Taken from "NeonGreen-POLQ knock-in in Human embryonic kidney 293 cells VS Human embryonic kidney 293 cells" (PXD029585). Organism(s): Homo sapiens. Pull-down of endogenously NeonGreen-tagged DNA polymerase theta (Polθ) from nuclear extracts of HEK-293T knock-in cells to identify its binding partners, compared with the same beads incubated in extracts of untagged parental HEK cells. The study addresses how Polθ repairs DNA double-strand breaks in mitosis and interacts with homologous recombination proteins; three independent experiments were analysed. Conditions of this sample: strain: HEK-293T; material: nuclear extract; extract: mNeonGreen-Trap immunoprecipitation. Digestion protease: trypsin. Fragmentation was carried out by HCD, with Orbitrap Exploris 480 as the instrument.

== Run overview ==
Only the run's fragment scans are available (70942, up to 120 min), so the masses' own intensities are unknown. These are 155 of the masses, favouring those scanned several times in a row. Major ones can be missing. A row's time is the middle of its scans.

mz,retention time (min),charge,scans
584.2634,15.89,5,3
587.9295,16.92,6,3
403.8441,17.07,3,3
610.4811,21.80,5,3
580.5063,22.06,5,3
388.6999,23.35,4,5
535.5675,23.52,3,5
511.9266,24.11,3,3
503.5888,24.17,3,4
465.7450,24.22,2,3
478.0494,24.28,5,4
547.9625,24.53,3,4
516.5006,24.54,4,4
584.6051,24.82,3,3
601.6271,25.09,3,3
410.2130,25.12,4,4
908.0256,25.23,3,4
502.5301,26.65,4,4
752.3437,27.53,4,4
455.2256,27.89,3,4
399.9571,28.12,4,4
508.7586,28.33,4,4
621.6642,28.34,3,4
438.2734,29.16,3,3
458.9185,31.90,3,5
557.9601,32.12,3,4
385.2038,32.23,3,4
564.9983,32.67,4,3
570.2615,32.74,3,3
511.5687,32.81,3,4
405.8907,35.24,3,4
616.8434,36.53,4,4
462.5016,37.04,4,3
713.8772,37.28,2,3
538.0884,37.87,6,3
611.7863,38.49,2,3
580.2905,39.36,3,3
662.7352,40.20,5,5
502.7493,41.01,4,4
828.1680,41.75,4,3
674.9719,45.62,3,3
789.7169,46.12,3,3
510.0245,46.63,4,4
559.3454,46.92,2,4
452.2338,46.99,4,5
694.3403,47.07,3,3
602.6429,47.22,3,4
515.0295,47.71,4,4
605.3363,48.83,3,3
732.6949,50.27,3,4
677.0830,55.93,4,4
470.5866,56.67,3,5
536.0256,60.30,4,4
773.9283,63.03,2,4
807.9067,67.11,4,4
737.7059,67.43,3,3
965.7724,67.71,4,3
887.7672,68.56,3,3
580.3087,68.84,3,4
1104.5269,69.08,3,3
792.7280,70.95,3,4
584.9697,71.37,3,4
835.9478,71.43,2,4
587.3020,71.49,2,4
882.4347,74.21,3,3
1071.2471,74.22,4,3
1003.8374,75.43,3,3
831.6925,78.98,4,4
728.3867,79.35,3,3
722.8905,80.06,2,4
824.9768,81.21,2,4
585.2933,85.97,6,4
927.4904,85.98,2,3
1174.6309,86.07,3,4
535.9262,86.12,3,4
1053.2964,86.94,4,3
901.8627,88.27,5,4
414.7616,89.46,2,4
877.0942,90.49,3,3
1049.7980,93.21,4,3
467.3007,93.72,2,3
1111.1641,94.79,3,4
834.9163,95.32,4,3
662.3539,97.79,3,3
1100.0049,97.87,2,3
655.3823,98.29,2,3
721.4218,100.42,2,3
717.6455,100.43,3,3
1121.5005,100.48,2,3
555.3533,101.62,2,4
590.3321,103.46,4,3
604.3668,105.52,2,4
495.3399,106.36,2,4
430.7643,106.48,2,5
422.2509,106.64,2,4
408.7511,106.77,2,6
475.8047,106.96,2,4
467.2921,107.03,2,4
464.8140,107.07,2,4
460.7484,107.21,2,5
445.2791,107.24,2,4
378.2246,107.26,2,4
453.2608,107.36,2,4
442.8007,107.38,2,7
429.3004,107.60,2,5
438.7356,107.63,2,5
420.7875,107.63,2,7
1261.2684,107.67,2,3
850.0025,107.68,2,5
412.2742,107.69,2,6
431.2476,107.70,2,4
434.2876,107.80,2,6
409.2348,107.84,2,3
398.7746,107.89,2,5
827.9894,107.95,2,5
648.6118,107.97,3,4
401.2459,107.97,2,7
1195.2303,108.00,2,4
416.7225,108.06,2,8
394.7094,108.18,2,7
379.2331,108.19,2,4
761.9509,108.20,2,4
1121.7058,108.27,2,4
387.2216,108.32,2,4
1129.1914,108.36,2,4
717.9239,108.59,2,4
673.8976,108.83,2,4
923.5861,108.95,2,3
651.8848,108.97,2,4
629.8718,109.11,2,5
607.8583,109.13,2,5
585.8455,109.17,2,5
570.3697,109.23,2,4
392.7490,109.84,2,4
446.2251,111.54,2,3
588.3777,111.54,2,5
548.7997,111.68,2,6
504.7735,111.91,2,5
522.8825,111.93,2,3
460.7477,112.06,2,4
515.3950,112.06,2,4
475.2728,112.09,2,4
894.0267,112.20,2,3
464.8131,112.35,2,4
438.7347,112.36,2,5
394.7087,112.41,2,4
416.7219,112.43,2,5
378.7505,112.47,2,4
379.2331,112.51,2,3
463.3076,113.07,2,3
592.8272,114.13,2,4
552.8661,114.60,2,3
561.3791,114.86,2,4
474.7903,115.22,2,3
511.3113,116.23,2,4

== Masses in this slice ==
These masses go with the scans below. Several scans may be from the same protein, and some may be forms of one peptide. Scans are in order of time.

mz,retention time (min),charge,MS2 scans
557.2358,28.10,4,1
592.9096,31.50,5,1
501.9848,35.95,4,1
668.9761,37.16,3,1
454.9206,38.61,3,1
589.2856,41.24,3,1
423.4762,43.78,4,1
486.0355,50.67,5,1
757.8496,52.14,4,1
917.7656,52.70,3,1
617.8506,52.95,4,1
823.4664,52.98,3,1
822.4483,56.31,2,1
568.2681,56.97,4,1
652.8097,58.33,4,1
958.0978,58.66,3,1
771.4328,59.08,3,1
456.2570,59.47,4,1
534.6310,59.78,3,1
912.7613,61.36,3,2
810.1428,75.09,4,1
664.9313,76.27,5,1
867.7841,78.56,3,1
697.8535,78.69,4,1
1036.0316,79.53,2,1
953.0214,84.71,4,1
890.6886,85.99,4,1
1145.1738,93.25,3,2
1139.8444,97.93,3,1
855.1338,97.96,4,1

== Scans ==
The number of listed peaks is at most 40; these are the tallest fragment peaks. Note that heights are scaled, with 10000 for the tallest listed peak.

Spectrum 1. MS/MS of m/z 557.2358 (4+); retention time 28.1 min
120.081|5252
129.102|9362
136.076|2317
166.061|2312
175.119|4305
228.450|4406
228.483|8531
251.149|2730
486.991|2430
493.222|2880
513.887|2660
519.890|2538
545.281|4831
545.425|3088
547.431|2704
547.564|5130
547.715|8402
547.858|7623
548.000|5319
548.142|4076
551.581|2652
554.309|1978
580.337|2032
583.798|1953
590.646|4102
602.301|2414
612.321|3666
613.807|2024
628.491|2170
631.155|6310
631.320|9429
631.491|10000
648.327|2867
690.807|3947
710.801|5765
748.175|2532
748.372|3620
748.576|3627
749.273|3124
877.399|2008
Shortlist:
1. KNDM[+15.9949]DEPPSGDFGGDEEKSR 90%
Protein: Chromodomain-helicase-DNA-binding protein 4 (CHD4, Q14839)
What each peak is: 175.12 y1+; 648.33 y5+; 877.40 y8+; 690.81 y13++; 493.22 y14+++; 749.27 b6+; 120.08 immonium F

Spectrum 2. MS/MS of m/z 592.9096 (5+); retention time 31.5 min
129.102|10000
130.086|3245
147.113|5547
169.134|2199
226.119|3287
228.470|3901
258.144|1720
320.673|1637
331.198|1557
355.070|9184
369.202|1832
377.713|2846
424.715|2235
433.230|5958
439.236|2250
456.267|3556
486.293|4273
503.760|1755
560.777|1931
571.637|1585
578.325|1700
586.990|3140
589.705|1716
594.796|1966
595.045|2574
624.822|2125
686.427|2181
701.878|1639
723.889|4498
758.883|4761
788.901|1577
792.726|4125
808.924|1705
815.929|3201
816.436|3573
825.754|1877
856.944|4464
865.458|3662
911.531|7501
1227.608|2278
Shortlist:
1. HIRLENNENKPVTNSRDTQEVPLEK 90%
Protein: YTH domain-containing family protein 2 (YTHDF2, Q9Y5A9)
What each peak is: 147.11 y1+; 486.29 y4+; 758.88 y13++; 856.94 y15++; 571.64 y15+++; 439.24 b7++; 503.76 b8++; 560.78 b9++; 624.82 b10++; 792.73 b20+++; 825.75 b21+++; 129.10 y1-H2O+; 130.09 y1-NH3+; 258.14 y2-H2O+

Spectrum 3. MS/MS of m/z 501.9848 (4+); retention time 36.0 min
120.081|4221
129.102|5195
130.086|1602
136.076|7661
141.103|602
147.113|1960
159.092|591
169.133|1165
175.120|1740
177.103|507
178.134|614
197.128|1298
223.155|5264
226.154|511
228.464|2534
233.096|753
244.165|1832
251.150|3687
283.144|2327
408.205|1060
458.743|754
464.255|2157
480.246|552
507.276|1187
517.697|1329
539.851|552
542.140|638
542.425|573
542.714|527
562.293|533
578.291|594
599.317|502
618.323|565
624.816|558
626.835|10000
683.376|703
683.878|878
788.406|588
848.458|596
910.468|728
Shortlist:
1. YFPACKKM[+15.9949]ECPFYHPK 60%
Protein: Zinc finger CCCH domain-containing protein 14 (ZC3H14, Q6PJT7), if the peptide is right
What each peak is: 147.11 y1+; 244.17 y2+; 788.41 y6+; 129.10 y1-H2O+; 130.09 y1-NH3+; 226.15 y2-H2O+; 283.14 a2+; 120.08 immonium F; 136.08 immonium Y

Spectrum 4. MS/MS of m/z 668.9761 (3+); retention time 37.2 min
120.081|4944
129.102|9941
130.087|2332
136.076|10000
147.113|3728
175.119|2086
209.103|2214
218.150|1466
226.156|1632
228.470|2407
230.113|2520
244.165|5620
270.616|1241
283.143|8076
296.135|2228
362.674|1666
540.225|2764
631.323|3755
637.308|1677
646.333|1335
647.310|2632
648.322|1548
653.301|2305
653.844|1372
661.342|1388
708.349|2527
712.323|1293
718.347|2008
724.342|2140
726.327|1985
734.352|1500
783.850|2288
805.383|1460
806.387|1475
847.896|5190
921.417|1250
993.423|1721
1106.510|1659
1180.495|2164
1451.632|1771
Shortlist:
1. YFPACKKM[+15.9949]ECPFYHPK 90%
Protein: Zinc finger CCCH domain-containing protein 14 (ZC3H14, Q6PJT7)
What each peak is: 147.11 y1+; 244.17 y2+; 847.90 y14++; 921.42 y15++; 129.10 y1-H2O+; 130.09 y1-NH3+; 226.16 y2-H2O+; 283.14 a2+; 120.08 immonium F; 136.08 immonium Y
Apparently also in the isolation window: AHSPM[+15.9949]IAVGSDDSSPNAMAK (3+, m/z 667.97): 209.10 b2+; 218.15 y2+; 296.14 b3+; 540.23 b5+; 631.32 y6+; 724.34 b7+; 805.38 y8+

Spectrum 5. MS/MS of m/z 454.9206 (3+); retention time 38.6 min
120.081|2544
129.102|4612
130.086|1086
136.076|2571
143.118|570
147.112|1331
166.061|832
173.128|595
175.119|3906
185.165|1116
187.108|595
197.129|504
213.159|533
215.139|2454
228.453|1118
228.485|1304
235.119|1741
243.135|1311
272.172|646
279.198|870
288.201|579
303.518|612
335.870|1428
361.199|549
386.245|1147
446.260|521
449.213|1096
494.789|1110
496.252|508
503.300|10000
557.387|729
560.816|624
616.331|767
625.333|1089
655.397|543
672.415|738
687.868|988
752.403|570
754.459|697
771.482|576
Shortlist:
1. LEDPHVDIIRR 99%
Protein: Transmembrane protein 43 (TMEM43, Q9BTV4)
What each peak is: 175.12 y1+; 557.39 y4+; 279.20 y4++; 672.42 y5+; 771.48 y6+; 386.25 y6++; 503.30 y8++; 335.87 y8+++; 560.82 y9++; 625.33 y10++; 243.14 b2+; 754.46 y6-NH3+; 446.26 y7-NH3++; 494.79 y8-NH3++; 616.33 y10-H2O++; 215.14 a2+; 235.12 PH internal; 449.21 DPHV internal

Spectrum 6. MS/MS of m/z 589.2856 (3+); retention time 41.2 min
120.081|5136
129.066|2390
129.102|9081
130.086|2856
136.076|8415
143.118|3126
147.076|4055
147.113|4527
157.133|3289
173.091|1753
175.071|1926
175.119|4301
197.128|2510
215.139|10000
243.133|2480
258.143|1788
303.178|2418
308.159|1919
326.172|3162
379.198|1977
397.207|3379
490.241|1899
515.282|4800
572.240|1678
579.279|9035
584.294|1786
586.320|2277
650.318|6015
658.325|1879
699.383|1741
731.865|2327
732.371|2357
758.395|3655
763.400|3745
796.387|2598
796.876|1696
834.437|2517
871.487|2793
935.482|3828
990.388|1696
Shortlist:
1. SSEFYRVTTEQYQK 90%
Protein: MICOS complex subunit MIC19 (CHCHD3, Q9NX63)
What each peak is: 147.11 y1+; 796.39 y6+; 658.33 y10++; 731.87 y11++; 175.07 b2+; 129.10 y1-H2O+; 130.09 y1-NH3+; 258.14 y2-NH3+; 490.24 y8-NH3++; 147.08 a2+; 120.08 immonium F; 136.08 immonium Y; 732.37 y11++ isotope

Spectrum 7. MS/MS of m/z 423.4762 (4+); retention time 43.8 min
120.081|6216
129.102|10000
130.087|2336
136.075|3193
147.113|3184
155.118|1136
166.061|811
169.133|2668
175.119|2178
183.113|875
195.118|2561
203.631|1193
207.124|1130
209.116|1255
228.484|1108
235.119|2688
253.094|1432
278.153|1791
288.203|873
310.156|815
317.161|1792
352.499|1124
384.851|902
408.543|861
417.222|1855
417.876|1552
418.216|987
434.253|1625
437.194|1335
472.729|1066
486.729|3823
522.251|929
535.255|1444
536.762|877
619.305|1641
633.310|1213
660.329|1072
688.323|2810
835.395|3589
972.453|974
Shortlist:
1. TDHELGKYKDLLMK 60%
Protein: Rac GTPase-activating protein 1 (RACGAP1, Q9H0H5), if the peptide is right
What each peak is: 147.11 y1+; 278.15 y2+; 472.73 b8++; 129.10 y1-H2O+; 130.09 y1-NH3+; 136.08 immonium Y

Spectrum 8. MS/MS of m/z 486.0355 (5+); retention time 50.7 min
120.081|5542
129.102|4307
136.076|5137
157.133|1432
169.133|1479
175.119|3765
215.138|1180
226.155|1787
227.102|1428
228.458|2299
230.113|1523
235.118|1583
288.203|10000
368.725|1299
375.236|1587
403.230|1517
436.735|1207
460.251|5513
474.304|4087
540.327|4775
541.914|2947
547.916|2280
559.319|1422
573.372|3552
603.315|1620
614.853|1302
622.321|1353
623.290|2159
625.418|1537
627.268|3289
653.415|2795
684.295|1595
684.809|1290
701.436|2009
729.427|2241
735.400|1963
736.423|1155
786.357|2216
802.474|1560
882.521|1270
Shortlist:
1. RGDFFYHSENPKYPEVGDLR 90%
Protein: Transmembrane protein 43 (TMEM43, Q9BTV4)
What each peak is: 175.12 y1+; 288.20 y2+; 403.23 y3+; 460.25 y4+; 559.32 y5+; 623.29 b5+; 786.36 b6+; 627.27 b10++; 547.92 b13+++; 226.16 PK internal; 227.10 PE internal; 120.08 immonium F; 136.08 immonium Y
Apparently also in the isolation window: RAAAIGITQVVISR (3+, m/z 485.63): 375.24 y3+; 474.30 y4+; 540.33 b6+; 573.37 y5+; 802.47 y7+

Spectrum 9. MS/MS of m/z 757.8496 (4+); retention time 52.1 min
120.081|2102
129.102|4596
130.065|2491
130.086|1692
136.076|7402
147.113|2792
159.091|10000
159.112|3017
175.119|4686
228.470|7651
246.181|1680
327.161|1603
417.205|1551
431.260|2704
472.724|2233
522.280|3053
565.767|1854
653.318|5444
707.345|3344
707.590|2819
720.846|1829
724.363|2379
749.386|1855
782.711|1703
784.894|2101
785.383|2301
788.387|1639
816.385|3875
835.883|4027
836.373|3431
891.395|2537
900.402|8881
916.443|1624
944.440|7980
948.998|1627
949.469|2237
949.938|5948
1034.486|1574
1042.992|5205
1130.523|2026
Shortlist:
1. RHVEMYQWVETEESREYTEDGQVK 90%
Protein: Transmembrane protein 43 (TMEM43, Q9BTV4)
What each peak is: 147.11 y1+; 246.18 y2+; 431.26 y4+; 720.85 y12++; 835.88 y14++; 900.40 y15++; 949.94 y16++; 1042.99 y17++; 836.37 y20+++; 522.28 b4+; 653.32 b5+; 327.16 b5++; 816.39 b6+; 944.44 b7+; 472.72 b7++; 1130.52 b8+; 565.77 b8++; 129.10 y1-H2O+; 130.09 y1-NH3+; 891.40 y15-H2O++; 788.39 a6+; 916.44 a7+; 136.08 immonium Y; 159.09 immonium W

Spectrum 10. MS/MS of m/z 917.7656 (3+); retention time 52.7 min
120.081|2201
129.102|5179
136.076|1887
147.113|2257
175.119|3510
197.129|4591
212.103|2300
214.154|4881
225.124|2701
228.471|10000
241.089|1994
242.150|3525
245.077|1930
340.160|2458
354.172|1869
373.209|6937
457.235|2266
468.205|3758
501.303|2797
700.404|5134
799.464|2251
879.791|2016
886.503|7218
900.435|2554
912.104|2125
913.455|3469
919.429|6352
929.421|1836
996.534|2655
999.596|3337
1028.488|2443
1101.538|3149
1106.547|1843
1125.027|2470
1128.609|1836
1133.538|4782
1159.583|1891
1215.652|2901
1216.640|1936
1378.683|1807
Shortlist:
1. QLEDPNGSFSNAEM[+15.9949]SELSVAQKPEK 90%
Protein: Zinc finger CCCH domain-containing protein 14 (ZC3H14, Q6PJT7)
What each peak is: 147.11 y1+; 373.21 y3+; 501.30 y4+; 700.40 y6+; 799.46 y7+; 886.50 y8+; 999.60 y9+; 1128.61 y10+; 1215.65 y11+; 1133.54 y21++; 242.15 b2+; 129.10 y1-H2O+; 1101.54 y21-CH4SO++; 1125.03 y21-NH3++; 225.12 b2-NH3+; 354.17 b3-NH3+; 468.21 b4-H2O+; 214.15 a2+; 912.10 precursor-NH3+++; 212.10 PN internal; 245.08 ED internal; 120.08 immonium F

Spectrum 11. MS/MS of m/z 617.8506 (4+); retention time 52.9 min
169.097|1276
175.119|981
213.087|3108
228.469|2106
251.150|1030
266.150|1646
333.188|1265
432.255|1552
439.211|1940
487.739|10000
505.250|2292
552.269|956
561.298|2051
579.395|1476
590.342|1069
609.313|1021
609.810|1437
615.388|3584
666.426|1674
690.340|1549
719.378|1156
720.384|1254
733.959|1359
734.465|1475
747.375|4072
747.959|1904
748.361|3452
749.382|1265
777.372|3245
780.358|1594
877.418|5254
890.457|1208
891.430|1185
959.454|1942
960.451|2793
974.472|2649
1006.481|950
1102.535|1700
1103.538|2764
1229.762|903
Shortlist:
1. RIPVLSPKPAVAPPAPPSSSQLCR 90%
Protein: Zinc finger CCCH domain-containing protein 14 (ZC3H14, Q6PJT7)
What each peak is: 175.12 y1+; 780.36 y7+; 877.42 y8+; 439.21 y8++; 974.47 y9+; 487.74 y9++; 579.40 b5+; 666.43 b6+; 1229.76 b12+; 615.39 b12++; 747.96 b15++; 266.15 APP internal
Apparently also in the isolation window: RGYQLEPDLSEEVSAR (3+, m/z 616.97): 333.19 y3+; 432.26 y4+; 505.25 b4+; 561.30 y5+; 690.34 y6+; 747.38 b6+; 777.37 y7+; 890.46 y8+; 959.45 b8+; 1102.54 y10+

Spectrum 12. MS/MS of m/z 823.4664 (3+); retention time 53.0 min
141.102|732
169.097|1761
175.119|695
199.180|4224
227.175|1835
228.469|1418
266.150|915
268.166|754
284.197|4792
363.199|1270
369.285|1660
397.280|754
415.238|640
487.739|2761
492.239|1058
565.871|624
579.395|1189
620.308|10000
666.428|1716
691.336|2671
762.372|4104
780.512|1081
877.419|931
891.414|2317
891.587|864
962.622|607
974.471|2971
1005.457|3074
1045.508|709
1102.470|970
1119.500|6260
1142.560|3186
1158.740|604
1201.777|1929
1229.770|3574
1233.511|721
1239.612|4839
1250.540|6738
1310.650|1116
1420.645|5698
Same neutral mass as scan 11, in a different charge state and at about the same time. The peaks in common include that scan's b5+, b6+, b12+, y1+, y8+, y9+ and y9++.
Shortlist:
1. RIPVLSPKPAVAPPAPPSSSQLCR 90%
Protein: Zinc finger CCCH domain-containing protein 14 (ZC3H14, Q6PJT7)
What each peak is: 175.12 y1+; 877.42 y8+; 974.47 y9+; 487.74 y9++; 1045.51 y10+; 1142.56 y11+; 1239.61 y12+; 620.31 y12++; 1310.65 y13+; 579.40 b5+; 666.43 b6+; 1158.74 b11+; 1229.77 b12+; 1201.78 a12+; 266.15 APP internal; 268.17 PAV internal
Apparently also in the isolation window: LIGLMNNEAAQESTR (2+, m/z 823.91): 227.18 b2+; 284.20 b3+; 363.20 y3+; 397.28 b4+; 492.24 y4+; 691.34 y6+; 762.37 y7+; 891.41 y8+; 1005.46 y9+; 1119.50 y10+; 1250.54 y11+; 1420.65 y13+

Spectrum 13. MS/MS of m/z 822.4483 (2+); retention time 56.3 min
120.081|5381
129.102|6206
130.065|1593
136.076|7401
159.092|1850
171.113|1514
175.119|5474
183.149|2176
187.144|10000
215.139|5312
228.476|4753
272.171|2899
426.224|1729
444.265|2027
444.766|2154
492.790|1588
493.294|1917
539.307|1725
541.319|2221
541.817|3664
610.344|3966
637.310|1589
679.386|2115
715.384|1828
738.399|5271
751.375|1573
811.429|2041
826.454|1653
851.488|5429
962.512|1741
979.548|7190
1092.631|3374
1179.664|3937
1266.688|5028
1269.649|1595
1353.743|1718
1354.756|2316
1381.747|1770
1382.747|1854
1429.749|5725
Shortlist:
1. TIYSSLQLQALNHR 99%
Protein: Homeobox protein DLX-6 (DLX6, P56179)
What each peak is: 175.12 y1+; 426.22 y3+; 539.31 y4+; 610.34 y5+; 738.40 y6+; 851.49 y7+; 979.55 y8+; 1092.63 y9+; 1179.66 y10+; 1266.69 y11+; 1429.75 y12+; 715.38 y12++; 215.14 b2+; 962.51 y8-NH3+; 187.14 a2+; 136.08 immonium Y

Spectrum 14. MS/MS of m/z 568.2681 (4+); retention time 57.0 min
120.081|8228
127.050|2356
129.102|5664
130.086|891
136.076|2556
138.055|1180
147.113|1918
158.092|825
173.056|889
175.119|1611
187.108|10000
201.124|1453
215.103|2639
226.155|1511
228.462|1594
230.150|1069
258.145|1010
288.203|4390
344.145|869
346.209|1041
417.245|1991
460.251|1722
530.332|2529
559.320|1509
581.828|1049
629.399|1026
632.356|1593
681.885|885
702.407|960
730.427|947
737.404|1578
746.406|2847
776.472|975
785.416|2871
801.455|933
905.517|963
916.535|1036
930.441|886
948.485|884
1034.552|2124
Against scan 8, the neutral mass is about 156.10 Da lighter. Recurring here: scan 8's y1+, y2+, y4+ and y5+.
Shortlist:
1. GDFFYHSENPKYPEVGDLR 90%
Protein: Transmembrane protein 43 (TMEM43, Q9BTV4)
What each peak is: 175.12 y1+; 288.20 y2+; 460.25 y4+; 559.32 y5+; 785.42 y7+; 948.49 y8+; 173.06 b2+; 158.09 y1-NH3+; 120.08 immonium F; 136.08 immonium Y

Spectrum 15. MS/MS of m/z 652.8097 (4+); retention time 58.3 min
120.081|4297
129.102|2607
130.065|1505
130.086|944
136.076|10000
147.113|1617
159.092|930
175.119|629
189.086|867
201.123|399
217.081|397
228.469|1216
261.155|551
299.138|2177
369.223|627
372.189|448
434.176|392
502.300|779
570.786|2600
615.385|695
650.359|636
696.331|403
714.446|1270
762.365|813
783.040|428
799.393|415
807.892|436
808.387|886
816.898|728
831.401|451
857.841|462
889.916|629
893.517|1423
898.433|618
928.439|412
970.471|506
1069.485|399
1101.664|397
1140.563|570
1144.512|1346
Shortlist: unidentified

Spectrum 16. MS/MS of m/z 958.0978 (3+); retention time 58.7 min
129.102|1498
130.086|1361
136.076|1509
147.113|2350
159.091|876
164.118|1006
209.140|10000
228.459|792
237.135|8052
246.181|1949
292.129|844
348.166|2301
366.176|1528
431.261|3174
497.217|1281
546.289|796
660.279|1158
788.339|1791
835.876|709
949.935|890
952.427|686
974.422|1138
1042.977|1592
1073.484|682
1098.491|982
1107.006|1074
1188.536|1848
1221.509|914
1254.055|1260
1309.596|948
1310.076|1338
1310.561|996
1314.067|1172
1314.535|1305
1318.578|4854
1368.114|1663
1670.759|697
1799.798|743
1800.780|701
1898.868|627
Compared with scan 9, the neutral mass is about 156.10 Da lighter. The peaks in common include that scan's y1+, y2+, y4+, y14++, y16++ and y17++. Shifted by that mass: that scan's b4+ to 366.18 (b3+ here), b5+ to 497.22 (b4+ here), b6+ to 660.28 (b5+ here), b7+ to 788.34 (b6+ here), b8+ to 974.42 (b7+ here).
Shortlist:
1. HVEMYQWVETEESREYTEDGQVK 99%
Protein: Transmembrane protein 43 (TMEM43, Q9BTV4)
What each peak is: 147.11 y1+; 246.18 y2+; 431.26 y4+; 546.29 y5+; 1670.76 y14+; 835.88 y14++; 1799.80 y15+; 1898.87 y16+; 949.94 y16++; 1042.98 y17++; 1107.01 y18++; 1188.54 y19++; 1254.06 y20++; 1318.58 y21++; 1368.11 y22++; 237.14 b2+; 366.18 b3+; 497.22 b4+; 660.28 b5+; 788.34 b6+; 974.42 b7+; 1073.48 b8+; 1221.51 b19++; 1314.07 b21++; 129.10 y1-H2O+; 130.09 y1-NH3+; 1098.49 y18-NH3++; 1310.08 y21-NH3++; 348.17 b3-H2O+; 209.14 a2+; 952.43 precursor-NH3+++; 292.13 YQ internal; 136.08 immonium Y; 159.09 immonium W

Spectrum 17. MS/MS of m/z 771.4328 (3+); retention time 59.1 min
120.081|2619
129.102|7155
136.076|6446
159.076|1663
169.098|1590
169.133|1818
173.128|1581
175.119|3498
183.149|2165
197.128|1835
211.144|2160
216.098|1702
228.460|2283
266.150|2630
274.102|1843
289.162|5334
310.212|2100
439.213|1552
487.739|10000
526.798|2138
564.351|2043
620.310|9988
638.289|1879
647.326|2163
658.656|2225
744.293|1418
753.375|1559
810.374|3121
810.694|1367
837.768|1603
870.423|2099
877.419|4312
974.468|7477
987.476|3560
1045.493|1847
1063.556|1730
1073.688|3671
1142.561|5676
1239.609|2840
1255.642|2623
Compared with scan 11, this peptide measures about 156.10 Da lighter. The peaks in common include scan 11's y1+, y8+, y8++, y9+ and y9++.
Shortlist:
1. IPVLSPKPAVAPPAPPSSSQLCR 90%
Protein: Zinc finger CCCH domain-containing protein 14 (ZC3H14, Q6PJT7)
What each peak is: 175.12 y1+; 877.42 y8+; 439.21 y8++; 974.47 y9+; 487.74 y9++; 1142.56 y11+; 1239.61 y12+; 620.31 y12++; 211.14 b2+; 310.21 b3+; 183.15 a2+; 169.10 PA internal; 169.13 PV-CO internal; 197.13 PV internal; 216.10 SQ internal; 266.15 APP internal; 564.35 PKPAVA internal

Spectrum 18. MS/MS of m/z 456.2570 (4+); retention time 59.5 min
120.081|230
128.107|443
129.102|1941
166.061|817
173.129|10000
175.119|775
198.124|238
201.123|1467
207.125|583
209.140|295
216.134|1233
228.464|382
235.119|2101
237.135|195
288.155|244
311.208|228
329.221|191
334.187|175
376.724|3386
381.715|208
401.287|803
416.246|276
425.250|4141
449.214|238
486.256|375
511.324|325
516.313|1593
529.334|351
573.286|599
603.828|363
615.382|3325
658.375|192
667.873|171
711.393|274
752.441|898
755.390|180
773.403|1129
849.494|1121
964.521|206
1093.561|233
Shortlist:
1. SLSLSKLEDPHVDIIR 99%
Protein: Transmembrane protein 43 (TMEM43, Q9BTV4)
What each peak is: 175.12 y1+; 401.29 y3+; 516.31 y4+; 615.38 y5+; 752.44 y6+; 376.72 y6++; 849.49 y7+; 425.25 y7++; 964.52 y8+; 1093.56 y9+; 603.83 y10++; 667.87 y11++; 711.39 y12++; 201.12 b2+; 288.16 b3+; 416.25 y7-H2O++; 173.13 a2+; 198.12 SK-H2O internal; 207.13 PH-CO internal; 209.14 HV-CO internal; 216.13 SK internal; 235.12 PH internal; 237.14 HV internal; 311.21 LSK-H2O internal; 329.22 LSK internal; 334.19 PHV internal; 449.21 DPHV internal; 486.26 KLED internal

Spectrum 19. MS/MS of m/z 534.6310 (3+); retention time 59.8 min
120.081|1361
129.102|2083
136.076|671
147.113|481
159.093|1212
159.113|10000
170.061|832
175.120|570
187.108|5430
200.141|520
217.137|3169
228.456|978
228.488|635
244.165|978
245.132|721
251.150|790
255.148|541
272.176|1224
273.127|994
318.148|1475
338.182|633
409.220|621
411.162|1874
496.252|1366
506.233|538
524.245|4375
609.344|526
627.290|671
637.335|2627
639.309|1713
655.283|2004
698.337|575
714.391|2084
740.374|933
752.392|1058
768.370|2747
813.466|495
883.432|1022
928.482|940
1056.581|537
Shortlist:
1. WIFVKDVPNSQLR 90%
Protein: YTH domain-containing family protein 2 (YTHDF2, Q9Y5A9)
What each peak is: 175.12 y1+; 714.39 y6+; 813.47 y7+; 928.48 y8+; 1056.58 y9+; 272.18 a2+; 120.08 immonium F; 159.09 immonium W

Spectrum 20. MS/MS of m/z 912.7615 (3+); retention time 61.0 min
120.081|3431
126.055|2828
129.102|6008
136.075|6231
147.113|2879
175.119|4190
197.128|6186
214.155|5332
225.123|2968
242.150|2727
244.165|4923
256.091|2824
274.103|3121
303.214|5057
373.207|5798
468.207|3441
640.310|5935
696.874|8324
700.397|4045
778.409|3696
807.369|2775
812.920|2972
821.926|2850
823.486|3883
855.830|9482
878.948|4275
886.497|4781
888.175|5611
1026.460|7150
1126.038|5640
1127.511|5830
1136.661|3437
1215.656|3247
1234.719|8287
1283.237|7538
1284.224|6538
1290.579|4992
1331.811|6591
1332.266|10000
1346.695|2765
Against scan 10, this peptide measures about 15.01 Da lighter. The peaks in common include scan 10's b2+, y1+, y3+, y6+, y8+ and y11+. Moved by the same mass, divided by the ion's charge: that scan's y21++ to 1126.04.
Shortlist:
1. QLEDPN[+0.9840]GSFSNAEMSELSVAQKPEK 70%
2. QLEDPNGSFSN[+0.9840]AEMSELSVAQKPEK 10%
The site of the modification is ambiguous.
Protein: Zinc finger CCCH domain-containing protein 14 (ZC3H14, Q6PJT7), if the peptide is right
What each peak is, assuming the first: 147.11 y1+; 373.21 y3+; 700.40 y6+; 886.50 y8+; 1215.66 y11+; 1346.70 y12+; 1126.04 y21++; 242.15 b2+; 129.10 y1-H2O+; 225.12 b2-NH3+; 468.21 b4-H2O+; 214.16 a2+; 120.08 immonium F

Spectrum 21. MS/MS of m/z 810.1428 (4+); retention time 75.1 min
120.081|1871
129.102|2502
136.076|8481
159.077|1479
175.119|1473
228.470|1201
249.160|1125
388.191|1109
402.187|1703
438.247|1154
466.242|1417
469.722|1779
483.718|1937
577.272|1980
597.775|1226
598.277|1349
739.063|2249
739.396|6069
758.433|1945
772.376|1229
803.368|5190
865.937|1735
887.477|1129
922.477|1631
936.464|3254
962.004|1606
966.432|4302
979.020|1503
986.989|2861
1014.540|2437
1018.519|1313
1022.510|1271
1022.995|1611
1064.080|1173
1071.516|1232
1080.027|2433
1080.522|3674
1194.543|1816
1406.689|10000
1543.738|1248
Shortlist:
1. YERQPEYLDATGGTLHPYQMEGLNWLR 99%
Protein: Chromodomain-helicase-DNA-binding protein 4 (CHD4, Q14839)
What each peak is: 175.12 y1+; 758.43 y6+; 887.48 y7+; 1018.52 y8+; 1406.69 y11+; 1543.74 y12+; 772.38 y12++; 936.46 y16++; 986.99 y17++; 1022.51 y18++; 1080.03 y19++; 577.27 b4+; 803.37 b6+; 402.19 b6++; 966.43 b7+; 483.72 b7++; 1194.54 b9+; 597.78 b9++; 1071.52 y19-NH3++; 159.08 TG internal; 136.08 immonium Y; 598.28 b9++ isotope; 1080.52 y19++ isotope

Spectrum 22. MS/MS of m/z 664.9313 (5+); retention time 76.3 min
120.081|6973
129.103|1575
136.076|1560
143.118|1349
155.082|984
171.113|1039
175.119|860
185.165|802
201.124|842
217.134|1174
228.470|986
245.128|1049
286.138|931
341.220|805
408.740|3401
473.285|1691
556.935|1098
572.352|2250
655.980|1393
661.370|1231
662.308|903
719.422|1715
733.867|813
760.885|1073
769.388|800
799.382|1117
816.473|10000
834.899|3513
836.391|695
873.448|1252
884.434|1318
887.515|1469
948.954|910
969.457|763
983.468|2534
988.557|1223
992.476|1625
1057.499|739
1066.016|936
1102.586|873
Shortlist:
1. NFDREIGHKNPSAMAVESFMATAPFVQIGR 99%
Protein: Transmembrane protein 43 (TMEM43, Q9BTV4)
What each peak is: 175.12 y1+; 473.29 y4+; 572.35 y5+; 719.42 y6+; 816.47 y7+; 408.74 y7++; 887.52 y8+; 988.56 y9+; 969.46 b8+; 733.87 b13++; 799.38 b14++; 834.90 b15++; 556.94 b15+++; 884.43 b16++; 948.95 b17++; 992.48 b18++; 1066.02 b19++; 983.47 b18-H2O++; 1057.50 b19-NH3++; 143.12 IG-CO internal; 171.11 IG internal; 217.13 PF-CO internal; 245.13 PF internal; 341.22 VQI internal; 120.08 immonium F

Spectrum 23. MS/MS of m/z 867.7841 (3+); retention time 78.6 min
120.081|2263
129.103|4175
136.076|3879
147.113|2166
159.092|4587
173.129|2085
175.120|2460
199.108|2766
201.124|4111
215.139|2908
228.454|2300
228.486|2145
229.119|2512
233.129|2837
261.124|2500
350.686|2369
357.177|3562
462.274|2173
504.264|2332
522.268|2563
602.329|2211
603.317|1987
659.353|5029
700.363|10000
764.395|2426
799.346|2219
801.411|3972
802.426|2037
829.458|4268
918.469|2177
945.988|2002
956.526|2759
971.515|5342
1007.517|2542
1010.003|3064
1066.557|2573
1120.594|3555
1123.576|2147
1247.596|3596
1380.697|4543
Shortlist:
1. DLQLLEDGDLTVIGDRGTTLSGGQK 60%
Protein: ATP-binding cassette sub-family C member 4 (ABCC4, O15439), if the peptide is right
What each peak is: 147.11 y1+; 1010.00 y20++; 229.12 b2+; 357.18 b3+; 129.10 y1-H2O+; 201.12 a2+

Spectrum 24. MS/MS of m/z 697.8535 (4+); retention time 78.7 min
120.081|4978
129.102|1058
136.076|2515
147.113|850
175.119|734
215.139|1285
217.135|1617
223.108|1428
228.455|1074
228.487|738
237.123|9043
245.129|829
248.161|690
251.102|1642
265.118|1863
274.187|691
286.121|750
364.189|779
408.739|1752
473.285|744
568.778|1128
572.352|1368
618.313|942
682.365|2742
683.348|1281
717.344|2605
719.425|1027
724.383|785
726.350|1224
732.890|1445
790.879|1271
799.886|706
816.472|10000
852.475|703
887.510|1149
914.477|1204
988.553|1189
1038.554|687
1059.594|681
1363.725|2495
Compared with scan 22, the neutral mass is about 532.24 Da lighter. Recurring here: scan 22's y1+, y4+, y5+, y6+, y7+, y7++, y8+ and y9+. Moved by the same mass, divided by the ion's charge: scan 22's b15++ to 568.78 (b11++ here), b16++ to 618.31 (b12++ here), b18++ to 726.35 (b14++ here), b19++ to 799.89 (b15++ here).
Shortlist:
1. EIGHKNPSAMAVESFMATAPFVQIGR 90%
Protein: Transmembrane protein 43 (TMEM43, Q9BTV4)
What each peak is: 175.12 y1+; 473.29 y4+; 572.35 y5+; 719.43 y6+; 816.47 y7+; 408.74 y7++; 887.51 y8+; 988.55 y9+; 1059.59 y10+; 568.78 b11++; 618.31 b12++; 726.35 b14++; 799.89 b15++; 717.34 b14-H2O++; 790.88 b15-H2O++; 215.14 a2+; 217.14 PF-CO internal; 245.13 PF internal; 120.08 immonium F

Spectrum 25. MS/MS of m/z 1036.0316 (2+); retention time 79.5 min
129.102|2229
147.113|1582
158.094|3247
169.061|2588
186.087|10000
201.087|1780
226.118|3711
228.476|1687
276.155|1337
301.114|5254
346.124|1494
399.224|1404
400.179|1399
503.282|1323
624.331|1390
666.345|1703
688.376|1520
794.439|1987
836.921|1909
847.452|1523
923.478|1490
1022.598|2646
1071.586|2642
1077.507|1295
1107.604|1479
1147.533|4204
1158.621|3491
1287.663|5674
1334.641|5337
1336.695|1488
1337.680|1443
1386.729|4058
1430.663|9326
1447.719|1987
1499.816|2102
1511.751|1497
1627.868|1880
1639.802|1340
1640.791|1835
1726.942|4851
Shortlist:
1. LGLDPQIGSLDDGAGDLSLSK 90%
Protein: Zinc finger protein PLAG1 (PLAG1, Q6DJT9)
What each peak is: 147.11 y1+; 847.45 y9+; 1077.51 y11+; 1334.64 y14+; 1447.72 y15+; 836.92 y17++; 399.22 b4+; 624.33 b6+; 794.44 b8+; 129.10 y1-H2O+

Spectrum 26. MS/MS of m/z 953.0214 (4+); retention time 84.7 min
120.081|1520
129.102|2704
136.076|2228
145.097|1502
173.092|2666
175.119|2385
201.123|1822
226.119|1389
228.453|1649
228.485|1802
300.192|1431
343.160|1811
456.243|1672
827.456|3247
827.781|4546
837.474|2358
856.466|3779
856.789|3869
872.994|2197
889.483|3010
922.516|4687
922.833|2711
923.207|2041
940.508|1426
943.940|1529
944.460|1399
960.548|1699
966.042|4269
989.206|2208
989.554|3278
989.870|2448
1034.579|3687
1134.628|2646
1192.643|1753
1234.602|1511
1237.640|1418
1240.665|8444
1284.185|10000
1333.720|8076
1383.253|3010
Shortlist:
1. TATSLAEGLSLVVSPDSIHSVAPENEGRLVHIIGALR 90%
Protein: Transmembrane protein 43 (TMEM43, Q9BTV4)
What each peak is: 175.12 y1+; 837.47 y15++; 872.99 y16++; 922.52 y17++; 966.04 y18++; 1034.58 y19++; 1134.63 y21++; 1240.67 y23++; 827.46 y23+++; 1284.19 y24++; 856.47 y24+++; 1333.72 y25++; 889.48 y25+++; 1383.25 y26++; 989.21 y28+++; 173.09 b2+; 343.16 b4-H2O+; 456.24 b5-H2O+; 145.10 a2+; 201.12 SL internal; 300.19 SLV internal

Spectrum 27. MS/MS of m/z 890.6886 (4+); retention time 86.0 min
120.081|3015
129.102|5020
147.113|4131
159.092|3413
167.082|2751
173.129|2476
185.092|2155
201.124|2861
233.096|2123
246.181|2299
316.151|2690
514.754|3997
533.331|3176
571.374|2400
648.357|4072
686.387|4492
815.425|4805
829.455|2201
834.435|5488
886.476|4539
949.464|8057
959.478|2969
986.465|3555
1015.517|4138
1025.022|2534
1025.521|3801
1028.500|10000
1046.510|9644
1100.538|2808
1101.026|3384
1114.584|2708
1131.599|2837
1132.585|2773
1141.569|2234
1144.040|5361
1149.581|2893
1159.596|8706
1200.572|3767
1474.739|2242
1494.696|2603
Shortlist:
1. RLSTIDESGSILSDISFDKTDESLDWDSSLVK via the M+1 peak 99%
Protein: Rac GTPase-activating protein 1 (RACGAP1, Q9H0H5)
What each peak is: 147.11 y1+; 246.18 y2+; 533.33 y5+; 648.36 y6+; 834.44 y7+; 949.46 y8+; 1149.58 y10+; 1494.70 y13+; 986.47 y17++; 1144.04 y20++; 1200.57 y21++; 686.39 b6+; 815.43 b7+; 959.48 b9+; 1046.51 b10+; 1159.60 b11+; 1474.74 b14+; 129.10 y1-H2O+; 1028.50 b10-H2O+; 514.75 b10-H2O++; 1131.60 a11+; 173.13 LS-CO internal; 201.12 LS internal; 316.15 LSD internal; 120.08 immonium F; 159.09 immonium W

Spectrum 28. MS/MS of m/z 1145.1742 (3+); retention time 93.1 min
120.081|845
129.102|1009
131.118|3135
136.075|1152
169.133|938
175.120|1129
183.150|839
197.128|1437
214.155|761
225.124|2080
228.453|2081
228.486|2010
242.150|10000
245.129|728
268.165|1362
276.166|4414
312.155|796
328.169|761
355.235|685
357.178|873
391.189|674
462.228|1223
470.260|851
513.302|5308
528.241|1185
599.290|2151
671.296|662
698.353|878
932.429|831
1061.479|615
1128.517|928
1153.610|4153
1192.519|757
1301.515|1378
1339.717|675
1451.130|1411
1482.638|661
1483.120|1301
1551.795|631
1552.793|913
Shortlist:
1. LQIDPVMAETLQMSQDYYDMESM[+15.9949]VHADTR 90%
Protein: Zinc finger CCCH domain-containing protein 14 (ZC3H14, Q6PJT7)
What each peak is: 175.12 y1+; 276.17 y2+; 391.19 y3+; 462.23 y4+; 599.29 y5+; 698.35 y6+; 932.43 y8+; 1061.48 y9+; 1192.52 y10+; 1482.64 y25++; 242.15 b2+; 355.24 b3+; 470.26 b4+; 1339.72 b12+; 1128.52 y10-CH4SO+; 225.12 b2-NH3+; 214.16 a2+; 169.13 PV-CO internal; 197.13 PV internal; 312.16 DPV internal; 328.17 PVM internal; 357.18 QID internal; 136.08 immonium Y

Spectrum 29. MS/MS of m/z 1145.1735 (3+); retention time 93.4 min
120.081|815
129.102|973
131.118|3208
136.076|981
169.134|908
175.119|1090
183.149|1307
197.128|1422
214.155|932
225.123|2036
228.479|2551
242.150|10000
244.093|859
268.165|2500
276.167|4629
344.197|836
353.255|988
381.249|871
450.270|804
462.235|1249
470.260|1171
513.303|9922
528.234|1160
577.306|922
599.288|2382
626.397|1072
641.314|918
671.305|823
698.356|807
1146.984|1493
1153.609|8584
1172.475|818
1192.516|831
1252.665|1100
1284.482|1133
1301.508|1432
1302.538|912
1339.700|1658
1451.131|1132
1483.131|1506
Shortlist:
1. LQIDPVMAETLQMSQDYYDM[+15.9949]ESMVHADTR 45%
2. LQIDPVMAETLQMSQDYYDMESM[+15.9949]VHADTR 40%
The site of the modification is ambiguous.
Protein: Zinc finger CCCH domain-containing protein 14 (ZC3H14, Q6PJT7)
What each peak is, assuming the first: 175.12 y1+; 276.17 y2+; 462.24 y4+; 599.29 y5+; 698.36 y6+; 1192.52 y10+; 242.15 b2+; 470.26 b4+; 1339.70 b12+; 225.12 b2-NH3+; 214.16 a2+; 136.08 immonium Y

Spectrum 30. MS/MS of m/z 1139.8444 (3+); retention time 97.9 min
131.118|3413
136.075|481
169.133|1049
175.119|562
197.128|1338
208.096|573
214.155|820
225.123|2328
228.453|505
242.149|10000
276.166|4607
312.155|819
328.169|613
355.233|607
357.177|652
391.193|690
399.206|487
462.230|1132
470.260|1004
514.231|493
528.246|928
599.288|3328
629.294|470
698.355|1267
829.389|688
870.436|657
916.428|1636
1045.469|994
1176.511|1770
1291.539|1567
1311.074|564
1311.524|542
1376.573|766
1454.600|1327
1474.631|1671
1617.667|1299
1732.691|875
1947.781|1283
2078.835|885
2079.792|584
Against scan 28, this peptide measures about 15.99 Da lighter. Shared peaks include scan 28's b3+, b4+, y1+, y2+, y3+, y4+, y5+ and y6+. Shifted by that mass, divided by the ion's charge: that scan's y8+ to 916.43, y9+ to 1045.47, y10+ to 1176.51, y25++ to 1474.63.
Shortlist:
1. LQIDPVMAETLQMSQDYYDMESMVHADTR 99%
Protein: Zinc finger CCCH domain-containing protein 14 (ZC3H14, Q6PJT7)
What each peak is: 175.12 y1+; 276.17 y2+; 391.19 y3+; 462.23 y4+; 599.29 y5+; 698.36 y6+; 829.39 y7+; 916.43 y8+; 1045.47 y9+; 1176.51 y10+; 1291.54 y11+; 1454.60 y12+; 1617.67 y13+; 1732.69 y14+; 1947.78 y16+; 2078.84 y17+; 1376.57 y23++; 1474.63 y25++; 242.15 b2+; 355.23 b3+; 470.26 b4+; 514.23 y9-H2O++; 225.12 b2-NH3+; 214.16 a2+; 169.13 PV-CO internal; 197.13 PV internal; 312.16 DPV internal; 328.17 PVM internal; 357.18 QID internal; 399.21 PVMA internal; 528.25 PVMAE internal; 629.29 PVMAET internal; 136.08 immonium Y

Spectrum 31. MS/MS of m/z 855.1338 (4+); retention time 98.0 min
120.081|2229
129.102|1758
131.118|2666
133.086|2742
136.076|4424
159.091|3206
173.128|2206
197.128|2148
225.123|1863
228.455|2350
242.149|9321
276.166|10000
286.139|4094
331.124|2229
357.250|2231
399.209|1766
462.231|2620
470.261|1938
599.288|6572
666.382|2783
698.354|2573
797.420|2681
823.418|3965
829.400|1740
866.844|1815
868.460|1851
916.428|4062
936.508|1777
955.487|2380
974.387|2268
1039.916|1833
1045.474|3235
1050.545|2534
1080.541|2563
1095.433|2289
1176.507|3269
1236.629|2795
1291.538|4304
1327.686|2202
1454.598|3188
Same neutral mass as scan 30, in a different charge state and at about the same time. Shared peaks include scan 30's y5+, y6+, y7+, y8+, y9+, y10+, y11+ and y12+.
Shortlist:
1. LQIDPVMAETLQMSQDYYDMESMVHADTR 99%
Protein: Zinc finger CCCH domain-containing protein 14 (ZC3H14, Q6PJT7)
What each peak is: 276.17 y2+; 462.23 y4+; 599.29 y5+; 698.35 y6+; 829.40 y7+; 916.43 y8+; 1045.47 y9+; 1176.51 y10+; 1291.54 y11+; 1454.60 y12+; 866.84 y14++; 974.39 y16++; 1039.92 y17++; 242.15 b2+; 470.26 b4+; 666.38 b6+; 797.42 b7+; 868.46 b8+; 1095.43 y18-NH3++; 225.12 b2-NH3+; 1080.54 b10-H2O+; 197.13 PV internal; 331.12 SQD internal; 136.08 immonium Y
Apparently also in the isolation window: DNEVRELVTGTLWNLSSYEPLK (3+, m/z 855.11): 357.25 y3+; 823.42 y7+; 955.49 b8+; 1050.55 y9+; 1236.63 y10+; 1327.69 b12+

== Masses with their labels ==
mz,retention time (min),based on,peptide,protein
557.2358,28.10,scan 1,KNDM[+15.9949]DEPPSGDFGGDEEKSR,CHD4
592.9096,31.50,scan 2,HIRLENNENKPVTNSRDTQEVPLEK,YTHDF2
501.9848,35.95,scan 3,YFPACKKM[+15.9949]ECPFYHPK (uncertain),"ZC3H14, if the peptide is right"
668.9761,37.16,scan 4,YFPACKKM[+15.9949]ECPFYHPK,ZC3H14
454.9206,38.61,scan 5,LEDPHVDIIRR,TMEM43
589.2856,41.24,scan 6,SSEFYRVTTEQYQK,CHCHD3
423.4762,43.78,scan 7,TDHELGKYKDLLMK (uncertain),"RACGAP1, if the peptide is right"
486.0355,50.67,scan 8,RGDFFYHSENPKYPEVGDLR,TMEM43
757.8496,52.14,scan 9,RHVEMYQWVETEESREYTEDGQVK,TMEM43
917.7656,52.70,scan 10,QLEDPNGSFSNAEM[+15.9949]SELSVAQKPEK,ZC3H14
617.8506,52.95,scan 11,RIPVLSPKPAVAPPAPPSSSQLCR,ZC3H14
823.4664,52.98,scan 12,RIPVLSPKPAVAPPAPPSSSQLCR,ZC3H14
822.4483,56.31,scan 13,TIYSSLQLQALNHR,DLX6
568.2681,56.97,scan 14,GDFFYHSENPKYPEVGDLR,TMEM43
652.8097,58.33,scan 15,unassigned,-
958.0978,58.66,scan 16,HVEMYQWVETEESREYTEDGQVK,TMEM43
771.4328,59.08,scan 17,IPVLSPKPAVAPPAPPSSSQLCR,ZC3H14
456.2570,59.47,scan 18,SLSLSKLEDPHVDIIR,TMEM43
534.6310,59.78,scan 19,WIFVKDVPNSQLR,YTHDF2
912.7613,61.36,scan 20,QLEDPN[+0.9840]GSFSNAEMSELSVAQKPEK (uncertain),"ZC3H14, if the peptide is right"
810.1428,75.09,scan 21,YERQPEYLDATGGTLHPYQMEGLNWLR,CHD4
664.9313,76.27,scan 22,NFDREIGHKNPSAMAVESFMATAPFVQIGR,TMEM43
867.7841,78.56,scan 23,DLQLLEDGDLTVIGDRGTTLSGGQK (uncertain),"ABCC4, if the peptide is right"
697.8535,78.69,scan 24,EIGHKNPSAMAVESFMATAPFVQIGR,TMEM43
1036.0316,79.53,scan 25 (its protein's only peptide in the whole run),LGLDPQIGSLDDGAGDLSLSK,PLAG1 (rests on one peptide)
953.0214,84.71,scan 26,TATSLAEGLSLVVSPDSIHSVAPENEGRLVHIIGALR,TMEM43
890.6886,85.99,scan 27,RLSTIDESGSILSDISFDKTDESLDWDSSLVK via the M+1 peak,RACGAP1
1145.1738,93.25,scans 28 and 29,LQIDPVMAETLQMSQDYYDMESM[+15.9949]VHADTR,ZC3H14
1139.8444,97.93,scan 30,LQIDPVMAETLQMSQDYYDMESMVHADTR,ZC3H14
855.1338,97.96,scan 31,LQIDPVMAETLQMSQDYYDMESMVHADTR,ZC3H14

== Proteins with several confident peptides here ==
- Scans 1 and 21: 2 peptides of Chromodomain-helicase-DNA-binding protein 4 (CHD4, Q14839). These scans cover residues 577-596 and 712-738 of its 1912 residues.
- Scans 2 and 19: 2 peptides of YTH domain-containing family protein 2 (YTHDF2, Q9Y5A9). These scans cover residues 499-536 of its 579 residues.
- Scans 4, 10, 11, 12, 17, 28, 29, 30 and 31: 5 peptides of Zinc finger CCCH domain-containing protein 14 (ZC3H14, Q6PJT7). These scans cover residues 437-465, 572-596 and 660-699 of its 736 residues. Scans 3 and 20 may belong here too.
- Scans 5, 8, 9, 14, 16, 18, 22, 24 and 26: 9 peptides of Transmembrane protein 43 (TMEM43, Q9BTV4). These scans cover residues 60-96, 117-140, 160-189 and 205-240 of its 400 residues.